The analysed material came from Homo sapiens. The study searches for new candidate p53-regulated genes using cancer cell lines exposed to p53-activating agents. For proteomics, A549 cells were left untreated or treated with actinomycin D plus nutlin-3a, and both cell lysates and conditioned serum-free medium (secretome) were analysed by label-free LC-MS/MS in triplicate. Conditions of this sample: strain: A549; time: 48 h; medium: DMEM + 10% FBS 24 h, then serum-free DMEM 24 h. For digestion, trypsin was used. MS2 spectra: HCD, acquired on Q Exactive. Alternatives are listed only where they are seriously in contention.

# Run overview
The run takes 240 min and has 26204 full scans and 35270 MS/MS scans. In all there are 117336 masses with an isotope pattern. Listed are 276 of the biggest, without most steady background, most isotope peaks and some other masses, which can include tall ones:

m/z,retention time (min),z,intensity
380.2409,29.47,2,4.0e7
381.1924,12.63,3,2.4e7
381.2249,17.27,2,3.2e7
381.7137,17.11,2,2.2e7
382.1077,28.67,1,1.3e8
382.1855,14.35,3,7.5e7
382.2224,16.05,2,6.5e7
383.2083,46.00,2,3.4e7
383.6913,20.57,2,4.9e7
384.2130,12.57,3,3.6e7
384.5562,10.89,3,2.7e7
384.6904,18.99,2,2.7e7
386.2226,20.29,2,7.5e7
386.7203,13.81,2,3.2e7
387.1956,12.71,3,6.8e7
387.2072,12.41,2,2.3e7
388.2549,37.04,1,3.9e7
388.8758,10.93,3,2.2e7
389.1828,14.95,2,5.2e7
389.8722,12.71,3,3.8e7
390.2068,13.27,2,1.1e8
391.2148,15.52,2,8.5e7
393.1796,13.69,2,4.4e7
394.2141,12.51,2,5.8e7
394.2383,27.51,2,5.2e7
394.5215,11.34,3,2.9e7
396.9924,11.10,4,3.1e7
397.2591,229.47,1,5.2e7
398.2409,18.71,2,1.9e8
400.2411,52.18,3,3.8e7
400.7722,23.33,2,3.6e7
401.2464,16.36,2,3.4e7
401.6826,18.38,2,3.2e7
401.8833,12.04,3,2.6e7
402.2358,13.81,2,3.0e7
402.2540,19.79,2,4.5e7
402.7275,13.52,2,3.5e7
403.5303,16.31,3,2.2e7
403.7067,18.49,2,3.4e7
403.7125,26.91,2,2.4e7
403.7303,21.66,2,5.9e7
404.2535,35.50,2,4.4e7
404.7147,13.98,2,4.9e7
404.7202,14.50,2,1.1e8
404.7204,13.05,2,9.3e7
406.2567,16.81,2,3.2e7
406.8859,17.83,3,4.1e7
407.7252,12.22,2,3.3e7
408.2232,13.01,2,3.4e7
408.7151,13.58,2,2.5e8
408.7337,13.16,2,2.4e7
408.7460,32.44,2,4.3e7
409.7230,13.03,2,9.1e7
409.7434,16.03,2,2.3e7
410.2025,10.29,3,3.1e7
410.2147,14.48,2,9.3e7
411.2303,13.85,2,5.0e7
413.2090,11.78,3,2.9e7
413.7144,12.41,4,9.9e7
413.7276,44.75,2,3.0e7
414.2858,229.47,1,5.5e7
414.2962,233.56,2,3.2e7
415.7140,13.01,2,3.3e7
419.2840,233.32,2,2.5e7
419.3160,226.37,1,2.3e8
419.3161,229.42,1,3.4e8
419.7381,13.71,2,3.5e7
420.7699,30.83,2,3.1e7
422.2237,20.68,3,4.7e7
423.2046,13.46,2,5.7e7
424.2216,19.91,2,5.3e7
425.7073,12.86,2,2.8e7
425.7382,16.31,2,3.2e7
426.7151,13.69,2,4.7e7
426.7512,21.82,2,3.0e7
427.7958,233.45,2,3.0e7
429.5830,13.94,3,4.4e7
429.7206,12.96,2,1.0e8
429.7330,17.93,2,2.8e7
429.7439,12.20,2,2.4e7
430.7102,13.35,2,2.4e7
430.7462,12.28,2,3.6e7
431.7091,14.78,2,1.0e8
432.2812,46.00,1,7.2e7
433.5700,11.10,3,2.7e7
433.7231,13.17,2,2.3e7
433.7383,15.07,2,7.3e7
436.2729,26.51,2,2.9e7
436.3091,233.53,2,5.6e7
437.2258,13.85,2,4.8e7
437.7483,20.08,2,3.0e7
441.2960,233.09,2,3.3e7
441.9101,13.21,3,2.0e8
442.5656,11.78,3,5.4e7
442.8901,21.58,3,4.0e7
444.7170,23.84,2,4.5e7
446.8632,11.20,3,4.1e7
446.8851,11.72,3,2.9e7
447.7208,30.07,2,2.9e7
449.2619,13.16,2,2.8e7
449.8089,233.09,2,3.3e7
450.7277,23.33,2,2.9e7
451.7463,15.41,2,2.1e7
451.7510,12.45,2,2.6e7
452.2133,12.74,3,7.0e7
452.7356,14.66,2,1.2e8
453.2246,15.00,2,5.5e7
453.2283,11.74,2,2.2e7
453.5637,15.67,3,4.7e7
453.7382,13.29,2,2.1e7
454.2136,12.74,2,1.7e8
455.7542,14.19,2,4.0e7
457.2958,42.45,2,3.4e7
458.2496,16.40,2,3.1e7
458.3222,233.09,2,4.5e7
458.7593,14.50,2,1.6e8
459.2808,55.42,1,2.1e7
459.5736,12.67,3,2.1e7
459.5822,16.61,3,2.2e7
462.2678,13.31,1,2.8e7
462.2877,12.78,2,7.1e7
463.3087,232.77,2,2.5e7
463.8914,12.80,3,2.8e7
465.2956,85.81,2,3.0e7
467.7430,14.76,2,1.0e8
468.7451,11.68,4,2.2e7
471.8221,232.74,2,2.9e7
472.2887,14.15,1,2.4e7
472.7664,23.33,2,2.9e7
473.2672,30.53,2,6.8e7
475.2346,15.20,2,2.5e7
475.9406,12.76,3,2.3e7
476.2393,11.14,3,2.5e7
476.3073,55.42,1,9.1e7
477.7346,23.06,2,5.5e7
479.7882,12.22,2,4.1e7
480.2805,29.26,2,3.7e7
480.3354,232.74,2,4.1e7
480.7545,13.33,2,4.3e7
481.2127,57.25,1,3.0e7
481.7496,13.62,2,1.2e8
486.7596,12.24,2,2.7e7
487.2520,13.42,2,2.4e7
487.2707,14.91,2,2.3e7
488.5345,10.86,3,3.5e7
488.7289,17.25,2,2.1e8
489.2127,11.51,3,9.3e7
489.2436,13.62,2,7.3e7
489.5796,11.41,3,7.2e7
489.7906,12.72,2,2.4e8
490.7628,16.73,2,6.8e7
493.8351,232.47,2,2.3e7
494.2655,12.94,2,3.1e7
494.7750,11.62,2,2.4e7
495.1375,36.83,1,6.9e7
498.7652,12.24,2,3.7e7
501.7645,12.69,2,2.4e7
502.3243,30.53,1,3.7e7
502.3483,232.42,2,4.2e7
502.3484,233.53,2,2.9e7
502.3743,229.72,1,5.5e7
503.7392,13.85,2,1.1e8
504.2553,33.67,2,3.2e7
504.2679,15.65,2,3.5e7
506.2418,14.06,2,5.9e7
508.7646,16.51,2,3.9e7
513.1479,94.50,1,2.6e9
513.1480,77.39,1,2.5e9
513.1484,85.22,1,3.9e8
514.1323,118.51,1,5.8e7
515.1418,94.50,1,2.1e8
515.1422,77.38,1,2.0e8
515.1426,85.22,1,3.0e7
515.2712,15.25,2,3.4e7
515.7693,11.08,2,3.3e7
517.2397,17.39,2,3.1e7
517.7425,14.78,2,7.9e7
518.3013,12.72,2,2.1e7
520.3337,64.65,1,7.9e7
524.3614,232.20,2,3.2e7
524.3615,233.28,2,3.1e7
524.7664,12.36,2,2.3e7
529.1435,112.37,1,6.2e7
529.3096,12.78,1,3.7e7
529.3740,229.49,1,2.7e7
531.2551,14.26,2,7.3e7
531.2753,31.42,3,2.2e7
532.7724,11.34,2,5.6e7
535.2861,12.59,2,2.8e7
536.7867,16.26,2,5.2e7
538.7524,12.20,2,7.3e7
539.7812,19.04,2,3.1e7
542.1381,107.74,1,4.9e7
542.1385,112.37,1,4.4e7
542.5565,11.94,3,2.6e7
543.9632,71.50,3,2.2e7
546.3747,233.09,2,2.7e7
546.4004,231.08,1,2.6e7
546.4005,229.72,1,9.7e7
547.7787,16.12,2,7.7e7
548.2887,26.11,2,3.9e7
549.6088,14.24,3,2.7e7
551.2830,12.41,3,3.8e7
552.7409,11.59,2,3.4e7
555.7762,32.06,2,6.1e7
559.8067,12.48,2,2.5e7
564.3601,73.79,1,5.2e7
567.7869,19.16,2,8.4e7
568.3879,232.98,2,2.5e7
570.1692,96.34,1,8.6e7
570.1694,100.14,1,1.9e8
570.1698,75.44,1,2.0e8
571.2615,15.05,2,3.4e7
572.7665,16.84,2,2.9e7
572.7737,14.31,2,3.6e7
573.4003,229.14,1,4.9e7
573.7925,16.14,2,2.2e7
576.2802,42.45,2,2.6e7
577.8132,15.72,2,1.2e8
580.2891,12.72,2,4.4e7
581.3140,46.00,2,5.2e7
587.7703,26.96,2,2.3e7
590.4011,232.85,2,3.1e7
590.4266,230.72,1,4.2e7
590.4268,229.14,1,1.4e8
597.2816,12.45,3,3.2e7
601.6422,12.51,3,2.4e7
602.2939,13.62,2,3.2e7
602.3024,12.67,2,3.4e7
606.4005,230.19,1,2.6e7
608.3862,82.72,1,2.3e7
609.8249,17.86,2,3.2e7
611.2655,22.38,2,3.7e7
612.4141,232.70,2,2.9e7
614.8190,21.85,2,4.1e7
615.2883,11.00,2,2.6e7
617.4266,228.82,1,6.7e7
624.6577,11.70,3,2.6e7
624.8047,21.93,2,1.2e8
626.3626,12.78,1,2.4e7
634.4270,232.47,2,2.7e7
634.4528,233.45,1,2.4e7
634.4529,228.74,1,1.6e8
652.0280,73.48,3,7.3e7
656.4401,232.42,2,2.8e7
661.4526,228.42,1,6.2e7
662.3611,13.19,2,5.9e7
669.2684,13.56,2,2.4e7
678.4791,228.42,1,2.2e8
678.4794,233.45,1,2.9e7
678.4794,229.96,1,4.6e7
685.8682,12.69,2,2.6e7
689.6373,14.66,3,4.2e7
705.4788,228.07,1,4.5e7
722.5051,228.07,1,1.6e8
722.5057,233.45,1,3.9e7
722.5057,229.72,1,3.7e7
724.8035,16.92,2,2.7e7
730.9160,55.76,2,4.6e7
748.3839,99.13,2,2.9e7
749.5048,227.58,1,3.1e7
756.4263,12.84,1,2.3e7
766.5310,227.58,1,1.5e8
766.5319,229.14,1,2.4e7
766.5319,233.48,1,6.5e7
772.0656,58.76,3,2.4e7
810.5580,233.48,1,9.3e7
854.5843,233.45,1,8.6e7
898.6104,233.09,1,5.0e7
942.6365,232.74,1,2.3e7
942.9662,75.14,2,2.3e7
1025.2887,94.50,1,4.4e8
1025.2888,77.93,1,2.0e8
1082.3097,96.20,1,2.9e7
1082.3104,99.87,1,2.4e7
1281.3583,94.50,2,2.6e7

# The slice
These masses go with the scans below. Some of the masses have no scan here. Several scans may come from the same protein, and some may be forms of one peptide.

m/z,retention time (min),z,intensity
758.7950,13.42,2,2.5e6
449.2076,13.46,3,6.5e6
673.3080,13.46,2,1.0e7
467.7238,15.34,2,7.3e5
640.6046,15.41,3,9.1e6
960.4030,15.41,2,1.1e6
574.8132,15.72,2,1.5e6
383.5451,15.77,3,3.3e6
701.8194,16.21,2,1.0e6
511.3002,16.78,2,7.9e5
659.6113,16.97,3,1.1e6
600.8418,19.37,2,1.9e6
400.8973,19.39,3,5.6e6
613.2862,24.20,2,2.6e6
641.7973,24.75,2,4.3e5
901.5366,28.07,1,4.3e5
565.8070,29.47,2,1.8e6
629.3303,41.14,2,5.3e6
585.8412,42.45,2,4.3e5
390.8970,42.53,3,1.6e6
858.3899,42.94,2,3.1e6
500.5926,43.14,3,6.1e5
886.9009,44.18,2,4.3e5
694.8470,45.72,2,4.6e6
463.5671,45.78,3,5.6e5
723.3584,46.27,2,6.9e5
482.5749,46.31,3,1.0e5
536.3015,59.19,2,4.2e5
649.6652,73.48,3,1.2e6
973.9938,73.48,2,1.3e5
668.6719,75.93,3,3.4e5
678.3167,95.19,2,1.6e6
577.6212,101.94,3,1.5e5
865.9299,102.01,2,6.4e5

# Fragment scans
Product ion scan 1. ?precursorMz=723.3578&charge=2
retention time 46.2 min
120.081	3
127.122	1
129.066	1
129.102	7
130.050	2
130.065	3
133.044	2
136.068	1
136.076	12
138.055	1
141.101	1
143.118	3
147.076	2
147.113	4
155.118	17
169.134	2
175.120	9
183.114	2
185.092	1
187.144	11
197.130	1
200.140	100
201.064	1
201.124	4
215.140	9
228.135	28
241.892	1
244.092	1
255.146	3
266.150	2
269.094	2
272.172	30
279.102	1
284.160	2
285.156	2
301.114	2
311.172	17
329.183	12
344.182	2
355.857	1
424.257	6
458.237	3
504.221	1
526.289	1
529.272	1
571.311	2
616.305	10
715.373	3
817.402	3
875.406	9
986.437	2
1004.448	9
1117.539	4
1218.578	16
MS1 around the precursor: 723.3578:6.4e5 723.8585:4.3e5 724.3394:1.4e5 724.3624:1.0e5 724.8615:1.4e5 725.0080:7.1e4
What it could be:
1. (cam)-AVTLEC(cam)VSAGEPR (prob. 85%)
2. none of these (prob. 15%)
Annotated peaks: [(129.066, "b1"), (133.044, "Imm-C(cam)"), (175.120, "y1"), (183.114, "int VT-18"), (187.144, "int TL-28"), (197.130, "int TL-18"), (200.140, "a2"), (201.124, "int VT"), (215.140, "int TL"), (228.135, "b2"), (255.146, "y2-17"), (272.172, "y2"), (311.172, "b3-18"), (329.183, "b3"), (344.182, "int TLE"), (424.257, "b4-18"), (458.237, "y4"), (529.272, "y5"), (571.311, "b5"), (616.305, "y6"), (715.373, "y7"), (875.406, "y8"), (986.437, "y9-18"), (1004.448, "y9"), (1117.539, "y10"), (1218.578, "y11")]

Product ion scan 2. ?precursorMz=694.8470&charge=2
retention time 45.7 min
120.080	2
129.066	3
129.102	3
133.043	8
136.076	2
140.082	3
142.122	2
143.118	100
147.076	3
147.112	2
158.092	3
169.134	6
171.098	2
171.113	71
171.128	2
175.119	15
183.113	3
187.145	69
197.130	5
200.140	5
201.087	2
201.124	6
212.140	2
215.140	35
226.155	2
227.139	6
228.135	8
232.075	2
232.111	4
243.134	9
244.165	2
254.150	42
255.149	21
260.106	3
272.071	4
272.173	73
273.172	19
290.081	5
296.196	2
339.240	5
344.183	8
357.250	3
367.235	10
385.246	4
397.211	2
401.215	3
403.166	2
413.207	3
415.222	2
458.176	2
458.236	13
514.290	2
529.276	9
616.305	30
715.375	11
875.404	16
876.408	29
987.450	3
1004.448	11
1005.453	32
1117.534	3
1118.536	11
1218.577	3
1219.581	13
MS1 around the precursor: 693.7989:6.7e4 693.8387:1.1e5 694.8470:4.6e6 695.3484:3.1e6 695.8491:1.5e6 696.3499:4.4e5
Relative to scan 1, the neutral mass is about 57.02 Da lighter. The peaks in common include that scan's y2, y4, y5, y6, y7, y8, y9 and y11. Moved by the same mass: that scan's b2 to 171.113, b5 to 514.290.
What it could be:
1. AVTLEC(cam)VSAGEPR (prob. 99%)
Annotated peaks: [(129.066, "int AG"), (133.043, "Imm-C(cam)"), (143.118, "a2"), (158.092, "y1-17"), (171.113, "b2"), (175.119, "y1"), (183.113, "int VT-18"), (187.145, "int TL-28"), (197.130, "int TL-18"), (201.124, "int VT"), (215.140, "int TL"), (232.111, "int C(cam)V-28"), (243.134, "int LE"), (244.165, "a3"), (254.150, "b3-18"), (255.149, "y2-17"), (260.106, "int C(cam)V"), (272.071, "int EC(cam)-18"), (272.173, "y2"), (290.081, "int EC(cam)"), (344.183, "int TLE"), (357.250, "a4"), (367.235, "b4-18"), (385.246, "b4"), (401.215, "y3"), (403.166, "int LEC(cam)"), (458.236, "y4"), (514.290, "b5"), (529.276, "y5"), (616.305, "y6"), (715.375, "y7"), (875.404, "y8"), (1004.448, "y9"), (1117.534, "b11"), (1218.577, "y11")]

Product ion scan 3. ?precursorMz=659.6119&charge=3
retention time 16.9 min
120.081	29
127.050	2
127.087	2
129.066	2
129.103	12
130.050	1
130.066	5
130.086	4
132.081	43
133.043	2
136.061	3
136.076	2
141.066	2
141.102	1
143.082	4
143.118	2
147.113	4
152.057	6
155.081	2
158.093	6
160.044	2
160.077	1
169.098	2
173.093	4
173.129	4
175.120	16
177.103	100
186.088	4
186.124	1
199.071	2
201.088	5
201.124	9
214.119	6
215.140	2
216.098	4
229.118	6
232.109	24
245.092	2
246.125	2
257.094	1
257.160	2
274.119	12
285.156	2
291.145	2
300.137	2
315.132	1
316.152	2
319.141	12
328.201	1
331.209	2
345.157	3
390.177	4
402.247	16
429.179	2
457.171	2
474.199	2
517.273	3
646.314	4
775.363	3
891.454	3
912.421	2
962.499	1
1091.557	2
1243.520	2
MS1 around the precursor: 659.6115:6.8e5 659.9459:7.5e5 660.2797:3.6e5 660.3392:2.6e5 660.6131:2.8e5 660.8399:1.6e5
What it could be:
1. (cam)-FNAESQGC(cam)NHEEDAGVR (prob. 75%)
2. none of these (prob. 25%)
Annotated peaks: [(120.081, "Imm-F"), (129.066, "int AG"), (133.043, "Imm-C(cam)"), (158.093, "y1-17"), (173.093, "int AE-28"), (175.120, "y1"), (177.103, "a1"), (186.088, "int NA"), (201.088, "int AE"), (216.098, "int SQ"), (257.160, "y2-17"), (291.145, "a2"), (315.132, "int NAE"), (319.141, "b2"), (331.209, "y3"), (390.177, "b3"), (402.247, "y4"), (517.273, "y5"), (646.314, "y6"), (775.363, "y7"), (912.421, "y8"), (1243.520, "y11")]

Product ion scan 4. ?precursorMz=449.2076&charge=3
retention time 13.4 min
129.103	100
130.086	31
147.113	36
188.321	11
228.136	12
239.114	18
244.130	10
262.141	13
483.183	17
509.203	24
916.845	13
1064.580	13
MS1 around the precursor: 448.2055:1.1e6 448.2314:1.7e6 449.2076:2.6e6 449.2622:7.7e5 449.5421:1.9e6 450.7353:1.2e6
What it could be:
1. HTEDVGVVC(cam)SDK (prob. 90%)
Annotated peaks: [(129.103, "y1-18"), (130.086, "y1-17"), (147.113, "y1"), (239.114, "b2"), (244.130, "y2-18"), (262.141, "y2"), (483.183, "b4"), (509.203, "y4")]

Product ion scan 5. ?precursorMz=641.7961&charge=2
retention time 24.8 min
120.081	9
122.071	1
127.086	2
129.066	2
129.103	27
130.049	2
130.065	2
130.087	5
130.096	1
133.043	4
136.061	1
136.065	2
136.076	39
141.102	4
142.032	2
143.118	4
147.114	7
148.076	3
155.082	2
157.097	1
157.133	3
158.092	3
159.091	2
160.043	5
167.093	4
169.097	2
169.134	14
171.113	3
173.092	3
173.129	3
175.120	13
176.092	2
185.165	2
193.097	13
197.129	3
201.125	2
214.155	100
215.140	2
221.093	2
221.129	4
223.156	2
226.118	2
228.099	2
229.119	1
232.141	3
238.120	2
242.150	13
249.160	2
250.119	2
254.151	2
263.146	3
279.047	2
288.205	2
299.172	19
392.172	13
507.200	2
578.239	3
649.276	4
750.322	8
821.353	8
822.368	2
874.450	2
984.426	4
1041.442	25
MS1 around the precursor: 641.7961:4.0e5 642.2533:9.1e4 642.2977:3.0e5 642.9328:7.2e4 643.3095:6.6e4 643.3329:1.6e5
What it could be:
1. (cam)-AIGYATAADC(cam)GR (prob. 85%)
2. none of these (prob. 15%)
Annotated peaks: [(129.066, "b1"), (133.043, "Imm-C(cam)"), (136.076, "Imm-Y"), (143.118, "int IG-28"), (155.082, "int AT-18"), (158.092, "y1-17"), (171.113, "int IG"), (173.092, "int AT"), (175.120, "y1"), (193.097, "int GY-28"), (214.155, "a2"), (221.093, "int GY"), (232.141, "y2"), (242.150, "b2"), (299.172, "b3"), (392.172, "y3"), (507.200, "y4"), (578.239, "y5"), (649.276, "y6"), (750.322, "y7"), (821.353, "y8"), (984.426, "y9"), (1041.442, "y10")]

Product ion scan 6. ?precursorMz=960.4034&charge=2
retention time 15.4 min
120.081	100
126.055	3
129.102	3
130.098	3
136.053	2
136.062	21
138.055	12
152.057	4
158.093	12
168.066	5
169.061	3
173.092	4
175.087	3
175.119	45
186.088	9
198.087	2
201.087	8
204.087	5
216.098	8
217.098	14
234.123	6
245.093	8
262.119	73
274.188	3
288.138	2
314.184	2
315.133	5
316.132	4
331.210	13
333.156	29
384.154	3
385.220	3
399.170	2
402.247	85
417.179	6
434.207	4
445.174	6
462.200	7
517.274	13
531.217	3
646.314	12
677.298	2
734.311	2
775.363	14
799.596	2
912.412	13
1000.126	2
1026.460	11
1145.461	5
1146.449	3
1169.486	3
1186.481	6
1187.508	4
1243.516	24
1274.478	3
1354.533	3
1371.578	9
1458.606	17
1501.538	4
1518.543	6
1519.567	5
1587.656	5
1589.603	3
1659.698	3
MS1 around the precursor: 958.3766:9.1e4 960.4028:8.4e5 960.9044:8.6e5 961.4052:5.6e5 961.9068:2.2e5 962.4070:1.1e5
What it could be:
1. FNAESQGC(cam)NHEEDAGVR (prob. 99%)
Annotated peaks: [(120.081, "Imm-F"), (158.093, "y1-17"), (173.092, "int AE-28"), (175.119, "y1"), (186.088, "int NA"), (198.087, "int SQ-18"), (201.087, "int AE"), (216.098, "int SQ"), (234.123, "a2"), (245.093, "b2-17"), (262.119, "b2"), (274.188, "y2"), (314.184, "y3-17"), (315.133, "int NAE"), (316.132, "b3-17"), (331.210, "y3"), (333.156, "b3"), (385.220, "y4-17"), (402.247, "y4"), (434.207, "a4"), (445.174, "b4-17"), (462.200, "b4"), (517.274, "y5"), (531.217, "b5-18"), (646.314, "y6"), (677.298, "b6"), (734.311, "b7"), (775.363, "y7"), (912.412, "y8"), (1026.460, "y9"), (1145.461, "b10"), (1186.481, "y10"), (1243.516, "y11"), (1274.478, "b11"), (1354.533, "y12-17"), (1371.578, "y12"), (1458.606, "y13"), (1501.538, "b13-17"), (1518.543, "b13"), (1587.656, "y14"), (1589.603, "b14")]

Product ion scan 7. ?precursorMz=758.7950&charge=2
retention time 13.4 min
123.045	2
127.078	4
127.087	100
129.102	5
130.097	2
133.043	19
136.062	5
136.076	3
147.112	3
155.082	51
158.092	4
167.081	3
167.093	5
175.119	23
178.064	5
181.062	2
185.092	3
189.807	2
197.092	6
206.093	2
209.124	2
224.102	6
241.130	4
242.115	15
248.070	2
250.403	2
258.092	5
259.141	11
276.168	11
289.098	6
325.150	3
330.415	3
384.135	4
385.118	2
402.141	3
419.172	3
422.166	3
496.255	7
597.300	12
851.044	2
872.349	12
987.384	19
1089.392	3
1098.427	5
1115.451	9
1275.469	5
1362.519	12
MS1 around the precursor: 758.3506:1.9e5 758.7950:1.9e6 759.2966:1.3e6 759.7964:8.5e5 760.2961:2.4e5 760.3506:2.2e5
What it could be:
1. GPSC(cam)QDC(cam)DTGYTR (prob. 99%)
Annotated peaks: [(127.087, "a2"), (133.043, "Imm-C(cam)"), (136.076, "Imm-Y"), (155.082, "b2"), (158.092, "y1-17"), (167.081, "int PS-18"), (175.119, "y1"), (185.092, "int PS"), (224.102, "b3-18"), (242.115, "b3"), (248.070, "int SC(cam)"), (259.141, "y2-17"), (276.168, "y2"), (289.098, "int C(cam)Q"), (384.135, "b4-18"), (402.141, "b4"), (496.255, "y4"), (597.300, "y5"), (872.349, "y7"), (987.384, "y8"), (1098.427, "y9-17"), (1115.451, "y9"), (1275.469, "y10"), (1362.519, "y11")]

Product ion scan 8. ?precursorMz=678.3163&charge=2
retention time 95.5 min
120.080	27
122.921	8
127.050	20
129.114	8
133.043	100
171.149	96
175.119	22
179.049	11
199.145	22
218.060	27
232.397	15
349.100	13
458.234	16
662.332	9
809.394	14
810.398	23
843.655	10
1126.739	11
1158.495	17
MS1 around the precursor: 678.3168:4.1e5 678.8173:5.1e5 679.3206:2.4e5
What it could be:
1. VVC(cam)GMFGFPGER (prob. 90%)
Annotated peaks: [(120.080, "Imm-F"), (129.114, "Imm-R"), (133.043, "Imm-C(cam)"), (171.149, "a2"), (175.119, "y1"), (199.145, "b2"), (218.060, "int C(cam)G"), (349.100, "int C(cam)GM"), (458.234, "y4"), (662.332, "y6"), (809.394, "y7")]

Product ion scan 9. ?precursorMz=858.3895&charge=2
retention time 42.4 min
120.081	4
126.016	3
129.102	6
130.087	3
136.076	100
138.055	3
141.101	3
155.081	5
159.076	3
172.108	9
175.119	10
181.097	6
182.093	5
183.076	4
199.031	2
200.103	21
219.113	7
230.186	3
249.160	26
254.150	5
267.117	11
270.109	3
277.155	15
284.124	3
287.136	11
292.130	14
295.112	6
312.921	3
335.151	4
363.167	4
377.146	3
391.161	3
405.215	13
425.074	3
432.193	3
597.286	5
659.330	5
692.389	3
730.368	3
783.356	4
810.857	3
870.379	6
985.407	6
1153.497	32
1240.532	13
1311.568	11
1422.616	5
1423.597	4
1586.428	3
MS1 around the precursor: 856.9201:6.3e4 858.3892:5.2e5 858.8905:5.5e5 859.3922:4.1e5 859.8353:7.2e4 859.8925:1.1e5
What it could be:
1. LYQASPADSGEYVC(cam)R (prob. 99%)
Annotated peaks: [(136.076, "Imm-Y"), (159.076, "int AS"), (172.108, "int QA-28"), (175.119, "y1"), (200.103, "int QA"), (249.160, "a2"), (277.155, "b2"), (284.124, "int PAD"), (287.136, "int QAS"), (292.130, "int YQ"), (335.151, "y2"), (363.167, "int YQA"), (405.215, "b3"), (597.286, "y4"), (870.379, "y7"), (985.407, "y8"), (1153.497, "y10"), (1240.532, "y11"), (1311.568, "y12")]

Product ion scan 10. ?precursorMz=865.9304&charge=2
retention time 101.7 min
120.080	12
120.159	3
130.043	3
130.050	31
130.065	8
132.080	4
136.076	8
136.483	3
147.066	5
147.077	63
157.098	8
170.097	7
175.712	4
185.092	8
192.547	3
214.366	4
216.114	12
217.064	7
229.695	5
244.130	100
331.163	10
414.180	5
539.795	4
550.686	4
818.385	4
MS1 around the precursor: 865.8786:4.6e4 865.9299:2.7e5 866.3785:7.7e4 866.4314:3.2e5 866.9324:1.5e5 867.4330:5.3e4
What it could be:
1. FEHFSGLLNNQLSPQ (prob. 90%)
Annotated peaks: [(120.080, "Imm-F"), (130.050, "y1-17"), (147.077, "y1"), (157.098, "int SP-28"), (185.092, "int SP"), (244.130, "y2"), (331.163, "y3"), (414.180, "b3"), (818.385, "b7")]

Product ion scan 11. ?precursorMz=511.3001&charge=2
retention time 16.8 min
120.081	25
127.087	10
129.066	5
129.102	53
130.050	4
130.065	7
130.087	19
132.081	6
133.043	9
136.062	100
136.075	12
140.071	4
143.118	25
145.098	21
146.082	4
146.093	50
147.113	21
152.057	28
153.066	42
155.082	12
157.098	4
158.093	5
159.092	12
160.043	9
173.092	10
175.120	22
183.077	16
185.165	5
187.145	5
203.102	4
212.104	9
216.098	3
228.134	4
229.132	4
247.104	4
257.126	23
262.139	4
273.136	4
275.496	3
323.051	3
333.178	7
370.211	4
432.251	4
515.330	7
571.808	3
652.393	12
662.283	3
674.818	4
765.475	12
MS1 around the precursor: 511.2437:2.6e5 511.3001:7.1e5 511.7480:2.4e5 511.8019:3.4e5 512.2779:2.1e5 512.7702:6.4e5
What it could be:
1. (cam)-AQIHGGILR (prob. 35%)
2. none of these (prob. 65%)
Annotated peaks: [(129.066, "b1"), (158.093, "y1-17"), (175.120, "y1"), (229.132, "a2"), (257.126, "b2"), (370.211, "b3"), (515.330, "y5"), (652.393, "y6"), (765.475, "y7")]

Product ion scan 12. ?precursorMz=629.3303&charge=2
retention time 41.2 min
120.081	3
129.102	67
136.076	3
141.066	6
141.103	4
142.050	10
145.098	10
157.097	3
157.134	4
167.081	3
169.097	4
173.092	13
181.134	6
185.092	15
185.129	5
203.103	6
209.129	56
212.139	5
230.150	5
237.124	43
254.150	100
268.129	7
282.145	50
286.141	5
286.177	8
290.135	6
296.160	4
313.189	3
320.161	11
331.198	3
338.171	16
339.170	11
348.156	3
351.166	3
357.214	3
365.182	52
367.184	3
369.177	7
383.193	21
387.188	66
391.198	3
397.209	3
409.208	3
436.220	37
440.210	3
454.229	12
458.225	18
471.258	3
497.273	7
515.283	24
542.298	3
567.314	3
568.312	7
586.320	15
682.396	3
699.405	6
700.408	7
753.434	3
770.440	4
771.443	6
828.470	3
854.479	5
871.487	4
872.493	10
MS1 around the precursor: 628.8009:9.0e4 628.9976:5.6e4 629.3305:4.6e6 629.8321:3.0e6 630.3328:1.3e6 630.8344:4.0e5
What it could be: unassigned

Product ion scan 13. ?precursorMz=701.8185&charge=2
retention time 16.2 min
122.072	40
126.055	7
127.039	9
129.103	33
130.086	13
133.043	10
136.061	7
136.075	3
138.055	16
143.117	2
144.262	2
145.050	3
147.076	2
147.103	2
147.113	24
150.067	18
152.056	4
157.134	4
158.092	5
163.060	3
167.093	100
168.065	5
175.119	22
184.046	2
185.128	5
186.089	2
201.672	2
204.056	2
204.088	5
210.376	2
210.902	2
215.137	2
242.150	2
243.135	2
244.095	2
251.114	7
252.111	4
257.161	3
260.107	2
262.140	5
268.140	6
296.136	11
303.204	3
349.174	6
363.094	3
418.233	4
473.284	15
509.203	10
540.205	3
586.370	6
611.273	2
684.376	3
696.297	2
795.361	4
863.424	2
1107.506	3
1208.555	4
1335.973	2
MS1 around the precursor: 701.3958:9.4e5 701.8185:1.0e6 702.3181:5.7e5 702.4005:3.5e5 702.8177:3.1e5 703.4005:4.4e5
Compared with scan 4, this peptide measures about 57.02 Da heavier. The peaks in common include scan 4's y1, y2 and y4. Shifted by that mass: that scan's b2 to 296.136, b4 to 540.205.
What it could be:
1. (cam)-HTEDVGVVC(cam)SDK (prob. 80%)
2. H(cam)TEDVGVVC(cam)SDK (prob. 10%)
The peaks do not settle the modification site.
Annotated peaks, taking the likeliest candidate: [(129.103, "y1-18"), (130.086, "y1-17"), (133.043, "Imm-C(cam)"), (147.113, "y1"), (167.093, "a1"), (260.107, "int VC(cam)"), (262.140, "y2"), (268.140, "a2"), (296.136, "b2"), (349.174, "y3"), (363.094, "int C(cam)SD"), (509.203, "y4"), (540.205, "b4"), (696.297, "b6"), (795.361, "b7"), (863.424, "y8"), (1107.506, "y10"), (1208.555, "y11")]

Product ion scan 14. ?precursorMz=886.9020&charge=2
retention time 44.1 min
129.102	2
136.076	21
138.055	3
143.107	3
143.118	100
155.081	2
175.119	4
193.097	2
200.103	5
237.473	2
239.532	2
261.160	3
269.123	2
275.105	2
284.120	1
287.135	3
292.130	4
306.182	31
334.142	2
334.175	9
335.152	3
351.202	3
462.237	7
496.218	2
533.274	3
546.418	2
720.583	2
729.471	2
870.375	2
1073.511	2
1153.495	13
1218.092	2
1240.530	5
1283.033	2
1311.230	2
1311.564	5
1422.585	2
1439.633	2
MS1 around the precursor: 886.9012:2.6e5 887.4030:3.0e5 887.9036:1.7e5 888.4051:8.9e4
Compared with scan 9, this peptide measures about 57.03 Da heavier. Recurring here: scan 9's y1, y2, y7, y10, y11 and y12. Moved by the same mass: scan 9's b2 to 334.175, b3 to 462.237.
What it could be:
1. (cam)-LYQASPADSGEYVC(cam)R (prob. 70%)
2. none of these (prob. 30%)
Annotated peaks: [(136.076, "Imm-Y"), (143.118, "a1"), (175.119, "y1"), (200.103, "int QA"), (269.123, "int QAS-18"), (287.135, "int QAS"), (292.130, "int YQ"), (306.182, "a2"), (334.175, "b2"), (335.152, "y2"), (462.237, "b3"), (533.274, "b4"), (870.375, "y7"), (1153.495, "y10"), (1240.530, "y11"), (1311.564, "y12"), (1422.585, "y13-17"), (1439.633, "y13")]

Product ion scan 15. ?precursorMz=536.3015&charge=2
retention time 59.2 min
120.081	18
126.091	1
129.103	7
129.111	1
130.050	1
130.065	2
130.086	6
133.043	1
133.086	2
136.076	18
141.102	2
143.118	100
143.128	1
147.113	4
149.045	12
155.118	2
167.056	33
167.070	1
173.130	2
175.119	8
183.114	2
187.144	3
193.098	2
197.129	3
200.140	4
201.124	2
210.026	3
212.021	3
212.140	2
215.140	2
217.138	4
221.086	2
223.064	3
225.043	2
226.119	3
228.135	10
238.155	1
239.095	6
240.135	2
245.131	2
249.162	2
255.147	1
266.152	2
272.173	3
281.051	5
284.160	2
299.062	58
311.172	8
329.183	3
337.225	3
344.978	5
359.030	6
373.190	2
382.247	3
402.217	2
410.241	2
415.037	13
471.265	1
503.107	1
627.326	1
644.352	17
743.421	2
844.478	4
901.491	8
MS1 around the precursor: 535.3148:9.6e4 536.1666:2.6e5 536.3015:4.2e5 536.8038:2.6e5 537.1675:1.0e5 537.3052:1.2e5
What it could be:
1. (cam)-LGTVPQFPR (prob. 90%)
Annotated peaks: [(120.081, "Imm-F"), (143.118, "a1"), (173.130, "int TV-28"), (175.119, "y1"), (183.114, "int TV-18"), (197.129, "int VP"), (200.140, "a2"), (201.124, "int TV"), (226.119, "int PQ"), (228.135, "b2"), (245.131, "int FP"), (255.147, "y2-17"), (272.173, "y2"), (311.172, "b3-18"), (329.183, "b3"), (373.190, "int PQF"), (402.217, "y3-17"), (410.241, "b4-18"), (627.326, "y5-17"), (644.352, "y5"), (743.421, "y6"), (901.491, "y8")]

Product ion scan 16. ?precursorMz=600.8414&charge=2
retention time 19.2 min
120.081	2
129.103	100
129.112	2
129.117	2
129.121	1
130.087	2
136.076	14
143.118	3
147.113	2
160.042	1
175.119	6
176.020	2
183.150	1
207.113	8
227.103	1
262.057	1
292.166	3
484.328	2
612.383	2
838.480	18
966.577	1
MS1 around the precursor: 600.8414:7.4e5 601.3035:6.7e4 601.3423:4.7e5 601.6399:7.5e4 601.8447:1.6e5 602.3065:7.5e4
What it could be:
1. AYKPEQPLVR (prob. 99%)
Annotated peaks: [(136.076, "Imm-Y"), (175.119, "y1"), (207.113, "a2"), (484.328, "y4"), (612.383, "y5"), (838.480, "y7"), (966.577, "y8")]

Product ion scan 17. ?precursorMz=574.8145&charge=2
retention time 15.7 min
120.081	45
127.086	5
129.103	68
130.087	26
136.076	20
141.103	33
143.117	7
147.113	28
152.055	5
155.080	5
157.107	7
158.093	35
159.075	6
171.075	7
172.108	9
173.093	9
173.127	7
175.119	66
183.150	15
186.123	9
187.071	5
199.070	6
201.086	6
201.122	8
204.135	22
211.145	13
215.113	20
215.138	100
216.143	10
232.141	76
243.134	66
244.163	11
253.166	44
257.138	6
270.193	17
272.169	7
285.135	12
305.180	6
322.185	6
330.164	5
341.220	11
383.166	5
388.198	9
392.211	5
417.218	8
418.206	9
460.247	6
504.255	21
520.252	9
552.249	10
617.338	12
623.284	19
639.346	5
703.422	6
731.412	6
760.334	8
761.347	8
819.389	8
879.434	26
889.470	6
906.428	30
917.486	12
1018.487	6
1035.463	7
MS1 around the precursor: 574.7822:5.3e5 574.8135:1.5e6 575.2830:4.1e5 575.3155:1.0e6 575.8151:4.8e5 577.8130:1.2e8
What it could be:
1. LRGGAYIGEGR (prob. 90%)
Annotated peaks: [(136.076, "Imm-Y"), (157.107, "y1-18"), (158.093, "y1-17"), (175.119, "y1"), (215.113, "y2-17"), (232.141, "y2"), (253.166, "b2-17"), (270.193, "b2"), (418.206, "y4"), (879.434, "y9"), (917.486, "b9")]

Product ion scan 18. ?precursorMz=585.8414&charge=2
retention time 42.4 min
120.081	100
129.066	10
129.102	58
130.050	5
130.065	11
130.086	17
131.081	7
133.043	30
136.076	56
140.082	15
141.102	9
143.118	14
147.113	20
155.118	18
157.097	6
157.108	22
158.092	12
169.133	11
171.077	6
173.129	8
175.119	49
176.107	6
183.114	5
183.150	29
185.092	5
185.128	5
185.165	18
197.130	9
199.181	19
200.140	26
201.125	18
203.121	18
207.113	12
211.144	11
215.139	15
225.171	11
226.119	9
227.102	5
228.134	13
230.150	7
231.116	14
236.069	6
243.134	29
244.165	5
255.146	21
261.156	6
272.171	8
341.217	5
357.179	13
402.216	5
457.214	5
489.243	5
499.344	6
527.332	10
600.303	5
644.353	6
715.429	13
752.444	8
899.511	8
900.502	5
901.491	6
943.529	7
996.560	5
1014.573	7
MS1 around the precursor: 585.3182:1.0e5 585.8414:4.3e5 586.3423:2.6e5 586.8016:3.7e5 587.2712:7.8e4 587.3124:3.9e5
Against scan 15, this peptide measures about 99.08 Da heavier. The peaks in common include that scan's y1, y2, y5 and y8.
What it could be:
1. RLGTVPQFPR (prob. 99%)
Annotated peaks: [(120.081, "Imm-F"), (157.108, "y1-18"), (158.092, "y1-17"), (175.119, "y1"), (255.146, "y2-17"), (272.171, "y2"), (402.216, "y3-17"), (527.332, "b5"), (644.353, "y5"), (752.444, "b7"), (899.511, "b8"), (901.491, "y8"), (996.560, "b9"), (1014.573, "y9")]

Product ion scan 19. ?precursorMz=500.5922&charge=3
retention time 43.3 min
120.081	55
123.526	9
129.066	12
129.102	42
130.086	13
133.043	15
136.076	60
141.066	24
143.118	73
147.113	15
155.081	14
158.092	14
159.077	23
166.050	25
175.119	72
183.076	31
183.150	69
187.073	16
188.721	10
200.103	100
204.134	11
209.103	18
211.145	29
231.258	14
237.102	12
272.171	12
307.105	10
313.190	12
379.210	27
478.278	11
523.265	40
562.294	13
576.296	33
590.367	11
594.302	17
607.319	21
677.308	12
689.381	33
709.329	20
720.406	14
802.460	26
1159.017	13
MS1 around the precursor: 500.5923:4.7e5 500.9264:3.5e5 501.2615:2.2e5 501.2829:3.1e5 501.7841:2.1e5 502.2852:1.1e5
What it could be:
1. (cam)-IAHVELADAGQYR (prob. 50%)
2. IAH(cam)VELADAGQYR (prob. 20%)
3. none of these (prob. 30%)
The peaks do not settle the modification site.
Annotated peaks, taking the likeliest candidate: [(136.076, "Imm-Y"), (143.118, "a1"), (158.092, "y1-17"), (175.119, "y1"), (379.210, "b3"), (478.278, "b4"), (523.265, "y4"), (594.302, "y5"), (607.319, "b5"), (709.329, "y6"), (720.406, "b6")]

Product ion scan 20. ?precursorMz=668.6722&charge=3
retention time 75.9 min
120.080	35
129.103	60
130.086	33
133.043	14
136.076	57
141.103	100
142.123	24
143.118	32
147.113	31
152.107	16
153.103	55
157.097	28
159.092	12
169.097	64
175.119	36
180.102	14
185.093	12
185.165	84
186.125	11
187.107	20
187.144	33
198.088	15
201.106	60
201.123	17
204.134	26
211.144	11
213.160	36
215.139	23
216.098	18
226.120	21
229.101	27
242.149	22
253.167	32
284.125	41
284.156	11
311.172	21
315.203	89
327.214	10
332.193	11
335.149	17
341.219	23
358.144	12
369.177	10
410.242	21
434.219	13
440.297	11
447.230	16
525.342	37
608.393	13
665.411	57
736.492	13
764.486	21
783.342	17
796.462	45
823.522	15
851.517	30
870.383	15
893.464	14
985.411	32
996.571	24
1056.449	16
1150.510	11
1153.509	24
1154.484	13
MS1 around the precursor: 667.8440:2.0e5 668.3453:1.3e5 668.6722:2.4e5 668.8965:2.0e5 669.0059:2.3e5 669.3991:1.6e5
What it could be:
1. (cam)-LRLPQVSPADSGEYVC(cam)R (prob. 65%)
2. none of these (prob. 35%)
Annotated peaks: [(133.043, "Imm-C(cam)"), (136.076, "Imm-Y"), (143.118, "a1"), (175.119, "y1"), (284.125, "int PAD"), (327.214, "b2"), (335.149, "y2"), (434.219, "y3"), (440.297, "b3"), (665.411, "b5"), (764.486, "b6"), (783.342, "y6"), (823.522, "a7"), (851.517, "b7"), (870.383, "y7"), (985.411, "y8"), (1056.449, "y9"), (1153.509, "y10")]

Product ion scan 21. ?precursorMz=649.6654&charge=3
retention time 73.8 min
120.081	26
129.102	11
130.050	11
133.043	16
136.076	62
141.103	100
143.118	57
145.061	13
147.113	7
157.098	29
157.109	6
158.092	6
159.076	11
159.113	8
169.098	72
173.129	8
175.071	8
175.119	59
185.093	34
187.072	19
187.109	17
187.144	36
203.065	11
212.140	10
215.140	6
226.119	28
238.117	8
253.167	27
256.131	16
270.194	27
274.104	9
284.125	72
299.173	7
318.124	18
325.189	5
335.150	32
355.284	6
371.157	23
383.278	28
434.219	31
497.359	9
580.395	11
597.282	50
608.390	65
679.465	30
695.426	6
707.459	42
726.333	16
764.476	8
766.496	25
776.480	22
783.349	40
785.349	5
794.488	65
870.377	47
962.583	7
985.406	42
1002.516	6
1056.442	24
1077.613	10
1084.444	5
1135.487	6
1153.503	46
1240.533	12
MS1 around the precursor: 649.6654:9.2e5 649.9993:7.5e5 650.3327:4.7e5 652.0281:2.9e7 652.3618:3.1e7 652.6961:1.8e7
What it could be:
1. LRLPQVSPADSGEYVC(cam)R (prob. 99%)
Annotated peaks: [(133.043, "Imm-C(cam)"), (136.076, "Imm-Y"), (141.103, "int PA-28"), (145.061, "int SG"), (157.098, "int SP-28"), (157.109, "y1-18"), (158.092, "y1-17"), (159.076, "int AD-28"), (159.113, "int VS-28"), (169.098, "int PA"), (175.071, "int DS-28"), (175.119, "y1"), (185.093, "int SP"), (187.072, "int AD"), (187.109, "int VS"), (203.065, "int DS"), (226.119, "int PQ"), (238.117, "int SPA-18"), (253.167, "b2-17"), (256.131, "int SPA"), (270.194, "b2"), (274.104, "int ADS"), (284.125, "int PAD"), (318.124, "y2-17"), (325.189, "int PQV"), (335.150, "y2"), (355.284, "a3"), (371.157, "int SPAD"), (383.278, "b3"), (434.219, "y3"), (580.395, "a5"), (597.282, "y4"), (608.390, "b5"), (679.465, "a6"), (707.459, "b6"), (726.333, "y5"), (766.496, "a7"), (776.480, "b7-18"), (783.349, "y6"), (794.488, "b7"), (870.377, "y7"), (962.583, "b9"), (985.406, "y8"), (1056.442, "y9"), (1077.613, "b10"), (1135.487, "y10-18"), (1153.503, "y10"), (1240.533, "y11")]

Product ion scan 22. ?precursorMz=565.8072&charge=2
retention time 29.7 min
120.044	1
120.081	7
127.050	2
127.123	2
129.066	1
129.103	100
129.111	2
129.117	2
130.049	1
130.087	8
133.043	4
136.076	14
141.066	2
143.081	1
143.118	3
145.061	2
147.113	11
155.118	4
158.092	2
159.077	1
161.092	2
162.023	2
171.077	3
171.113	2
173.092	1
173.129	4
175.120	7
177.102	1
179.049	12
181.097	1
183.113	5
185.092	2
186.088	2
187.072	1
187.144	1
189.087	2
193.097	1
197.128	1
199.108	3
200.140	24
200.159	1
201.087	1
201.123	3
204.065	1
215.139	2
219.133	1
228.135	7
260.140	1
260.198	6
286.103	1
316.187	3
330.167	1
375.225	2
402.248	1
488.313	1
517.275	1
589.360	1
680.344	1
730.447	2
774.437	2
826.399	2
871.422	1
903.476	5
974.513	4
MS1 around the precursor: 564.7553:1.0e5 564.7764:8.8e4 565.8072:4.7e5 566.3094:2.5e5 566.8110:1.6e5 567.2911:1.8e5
What it could be:
1. (cam)-VAEGQTLDLK (prob. 90%)
Annotated peaks: [(129.103, "a1"), (130.087, "y1-17"), (147.113, "y1"), (158.092, "int GQ-28"), (159.077, "int EG-28"), (173.092, "int AE-28"), (186.088, "int GQ"), (187.072, "int EG"), (187.144, "int TL-28"), (197.128, "int TL-18"), (200.140, "a2"), (201.087, "int AE"), (215.139, "int TL"), (228.135, "b2"), (260.198, "y2"), (330.167, "int TLD"), (375.225, "y3"), (488.313, "y4"), (589.360, "y5"), (774.437, "y7"), (871.422, "b8"), (903.476, "y8"), (974.513, "y9")]

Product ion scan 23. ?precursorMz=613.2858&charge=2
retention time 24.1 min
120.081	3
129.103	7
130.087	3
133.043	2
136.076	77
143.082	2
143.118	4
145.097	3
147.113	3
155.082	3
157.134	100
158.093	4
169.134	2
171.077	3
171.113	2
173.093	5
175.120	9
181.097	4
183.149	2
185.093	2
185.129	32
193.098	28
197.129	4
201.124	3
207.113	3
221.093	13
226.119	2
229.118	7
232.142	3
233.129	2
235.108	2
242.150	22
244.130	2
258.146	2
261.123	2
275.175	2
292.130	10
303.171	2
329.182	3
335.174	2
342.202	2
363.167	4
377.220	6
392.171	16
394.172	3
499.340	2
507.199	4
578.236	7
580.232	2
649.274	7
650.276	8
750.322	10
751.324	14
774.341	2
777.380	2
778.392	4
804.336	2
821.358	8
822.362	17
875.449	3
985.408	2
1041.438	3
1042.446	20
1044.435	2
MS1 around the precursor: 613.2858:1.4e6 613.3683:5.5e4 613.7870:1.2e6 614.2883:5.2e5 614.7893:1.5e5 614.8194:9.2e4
Compared with scan 5, the neutral mass is about 57.02 Da lighter. Shared peaks include that scan's y2, y3, y4, y5, y6, y7, y8 and y10. Shifted by that mass: that scan's b2 to 185.129, b3 to 242.150.
What it could be:
1. AIGYATAADC(cam)GR (prob. 99%)
Annotated peaks: [(133.043, "Imm-C(cam)"), (136.076, "Imm-Y"), (143.082, "int AA"), (143.118, "int IG-28"), (145.097, "int AT-28"), (155.082, "int AT-18"), (157.134, "a2"), (158.093, "y1-17"), (171.113, "int IG"), (173.093, "int AT"), (175.120, "y1"), (185.129, "b2"), (193.098, "int GY-28"), (207.113, "int YA-28"), (221.093, "int GY"), (226.119, "int ATA-18"), (232.142, "y2"), (235.108, "int YA"), (242.150, "b3"), (244.130, "int ATA"), (292.130, "int GYA"), (392.171, "y3"), (507.199, "y4"), (578.236, "y5"), (649.274, "y6"), (750.322, "y7"), (804.336, "y8-17"), (821.358, "y8"), (1041.438, "y10")]

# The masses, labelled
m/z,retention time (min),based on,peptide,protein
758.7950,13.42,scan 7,GPSC(cam)QDC(cam)DTGYTR,HSPG2
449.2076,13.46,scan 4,HTEDVGVVC(cam)SDK,LOXL2
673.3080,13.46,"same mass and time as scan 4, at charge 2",HTEDVGVVC(cam)SDK,LOXL2
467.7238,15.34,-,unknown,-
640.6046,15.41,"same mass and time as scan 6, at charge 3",FNAESQGC(cam)NHEEDAGVR,LOXL2
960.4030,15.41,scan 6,FNAESQGC(cam)NHEEDAGVR,LOXL2
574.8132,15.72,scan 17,LRGGAYIGEGR,LOXL2
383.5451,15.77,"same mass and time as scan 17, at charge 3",LRGGAYIGEGR,LOXL2
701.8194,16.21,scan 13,(cam)-HTEDVGVVC(cam)SDK (site uncertain),LOXL2
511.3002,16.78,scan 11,(cam)-AQIHGGILR (only a guess),"HSPG2, if the peptide is right"
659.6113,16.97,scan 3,(cam)-FNAESQGC(cam)NHEEDAGVR (uncertain),"LOXL2, if the peptide is right"
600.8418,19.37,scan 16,AYKPEQPLVR,LOXL2
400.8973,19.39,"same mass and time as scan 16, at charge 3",AYKPEQPLVR,LOXL2
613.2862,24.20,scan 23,AIGYATAADC(cam)GR,FCGBP
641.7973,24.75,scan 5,(cam)-AIGYATAADC(cam)GR,FCGBP
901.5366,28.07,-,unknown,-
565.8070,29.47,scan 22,(cam)-VAEGQTLDLK,HSPG2
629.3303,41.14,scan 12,unknown,-
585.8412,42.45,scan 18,RLGTVPQFPR,HSPG2
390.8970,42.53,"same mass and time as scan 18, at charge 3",RLGTVPQFPR,HSPG2
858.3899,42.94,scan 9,LYQASPADSGEYVC(cam)R,HSPG2
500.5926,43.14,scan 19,(cam)-IAHVELADAGQYR (uncertain),"HSPG2, if the peptide is right"
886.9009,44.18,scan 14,(cam)-LYQASPADSGEYVC(cam)R (uncertain),"HSPG2, if the peptide is right"
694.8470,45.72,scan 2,AVTLEC(cam)VSAGEPR,HSPG2
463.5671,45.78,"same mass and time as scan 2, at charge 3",AVTLEC(cam)VSAGEPR,HSPG2
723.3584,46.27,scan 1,(cam)-AVTLEC(cam)VSAGEPR,HSPG2
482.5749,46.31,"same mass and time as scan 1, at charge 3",(cam)-AVTLEC(cam)VSAGEPR,HSPG2
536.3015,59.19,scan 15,(cam)-LGTVPQFPR,HSPG2
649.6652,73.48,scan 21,LRLPQVSPADSGEYVC(cam)R,HSPG2
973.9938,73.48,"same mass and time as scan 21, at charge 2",LRLPQVSPADSGEYVC(cam)R,HSPG2
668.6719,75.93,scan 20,(cam)-LRLPQVSPADSGEYVC(cam)R (uncertain),"HSPG2, if the peptide is right"
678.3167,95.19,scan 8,VVC(cam)GMFGFPGER,LOXL2
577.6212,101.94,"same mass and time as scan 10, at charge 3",FEHFSGLLNNQLSPQ,LOXL2
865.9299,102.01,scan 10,FEHFSGLLNNQLSPQ,LOXL2

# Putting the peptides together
- Scans 1, 2, 7, 9, 15, 18, 21 and 22: 7 peptides of Basement membrane-specific heparan sulfate proteoglycan core protein (HSPG2, P98160). These scans cover residues 188-197, 1134-1146, 2102-2118, 2394-2408, 2838-2847 and 3129-3141 of its 4391 residues. Scans 11, 14, 19 and 20 may belong here too.
- Scans 4, 6, 8, 10, 13, 16 and 17: 6 peptides of Lysyl oxidase homolog 2 (LOXL2, Q9Y4K0). These scans cover residues 150-161, 229-240, 318-338, 407-423 and 760-774 of its 774 residues. Scan 3 may belong here too.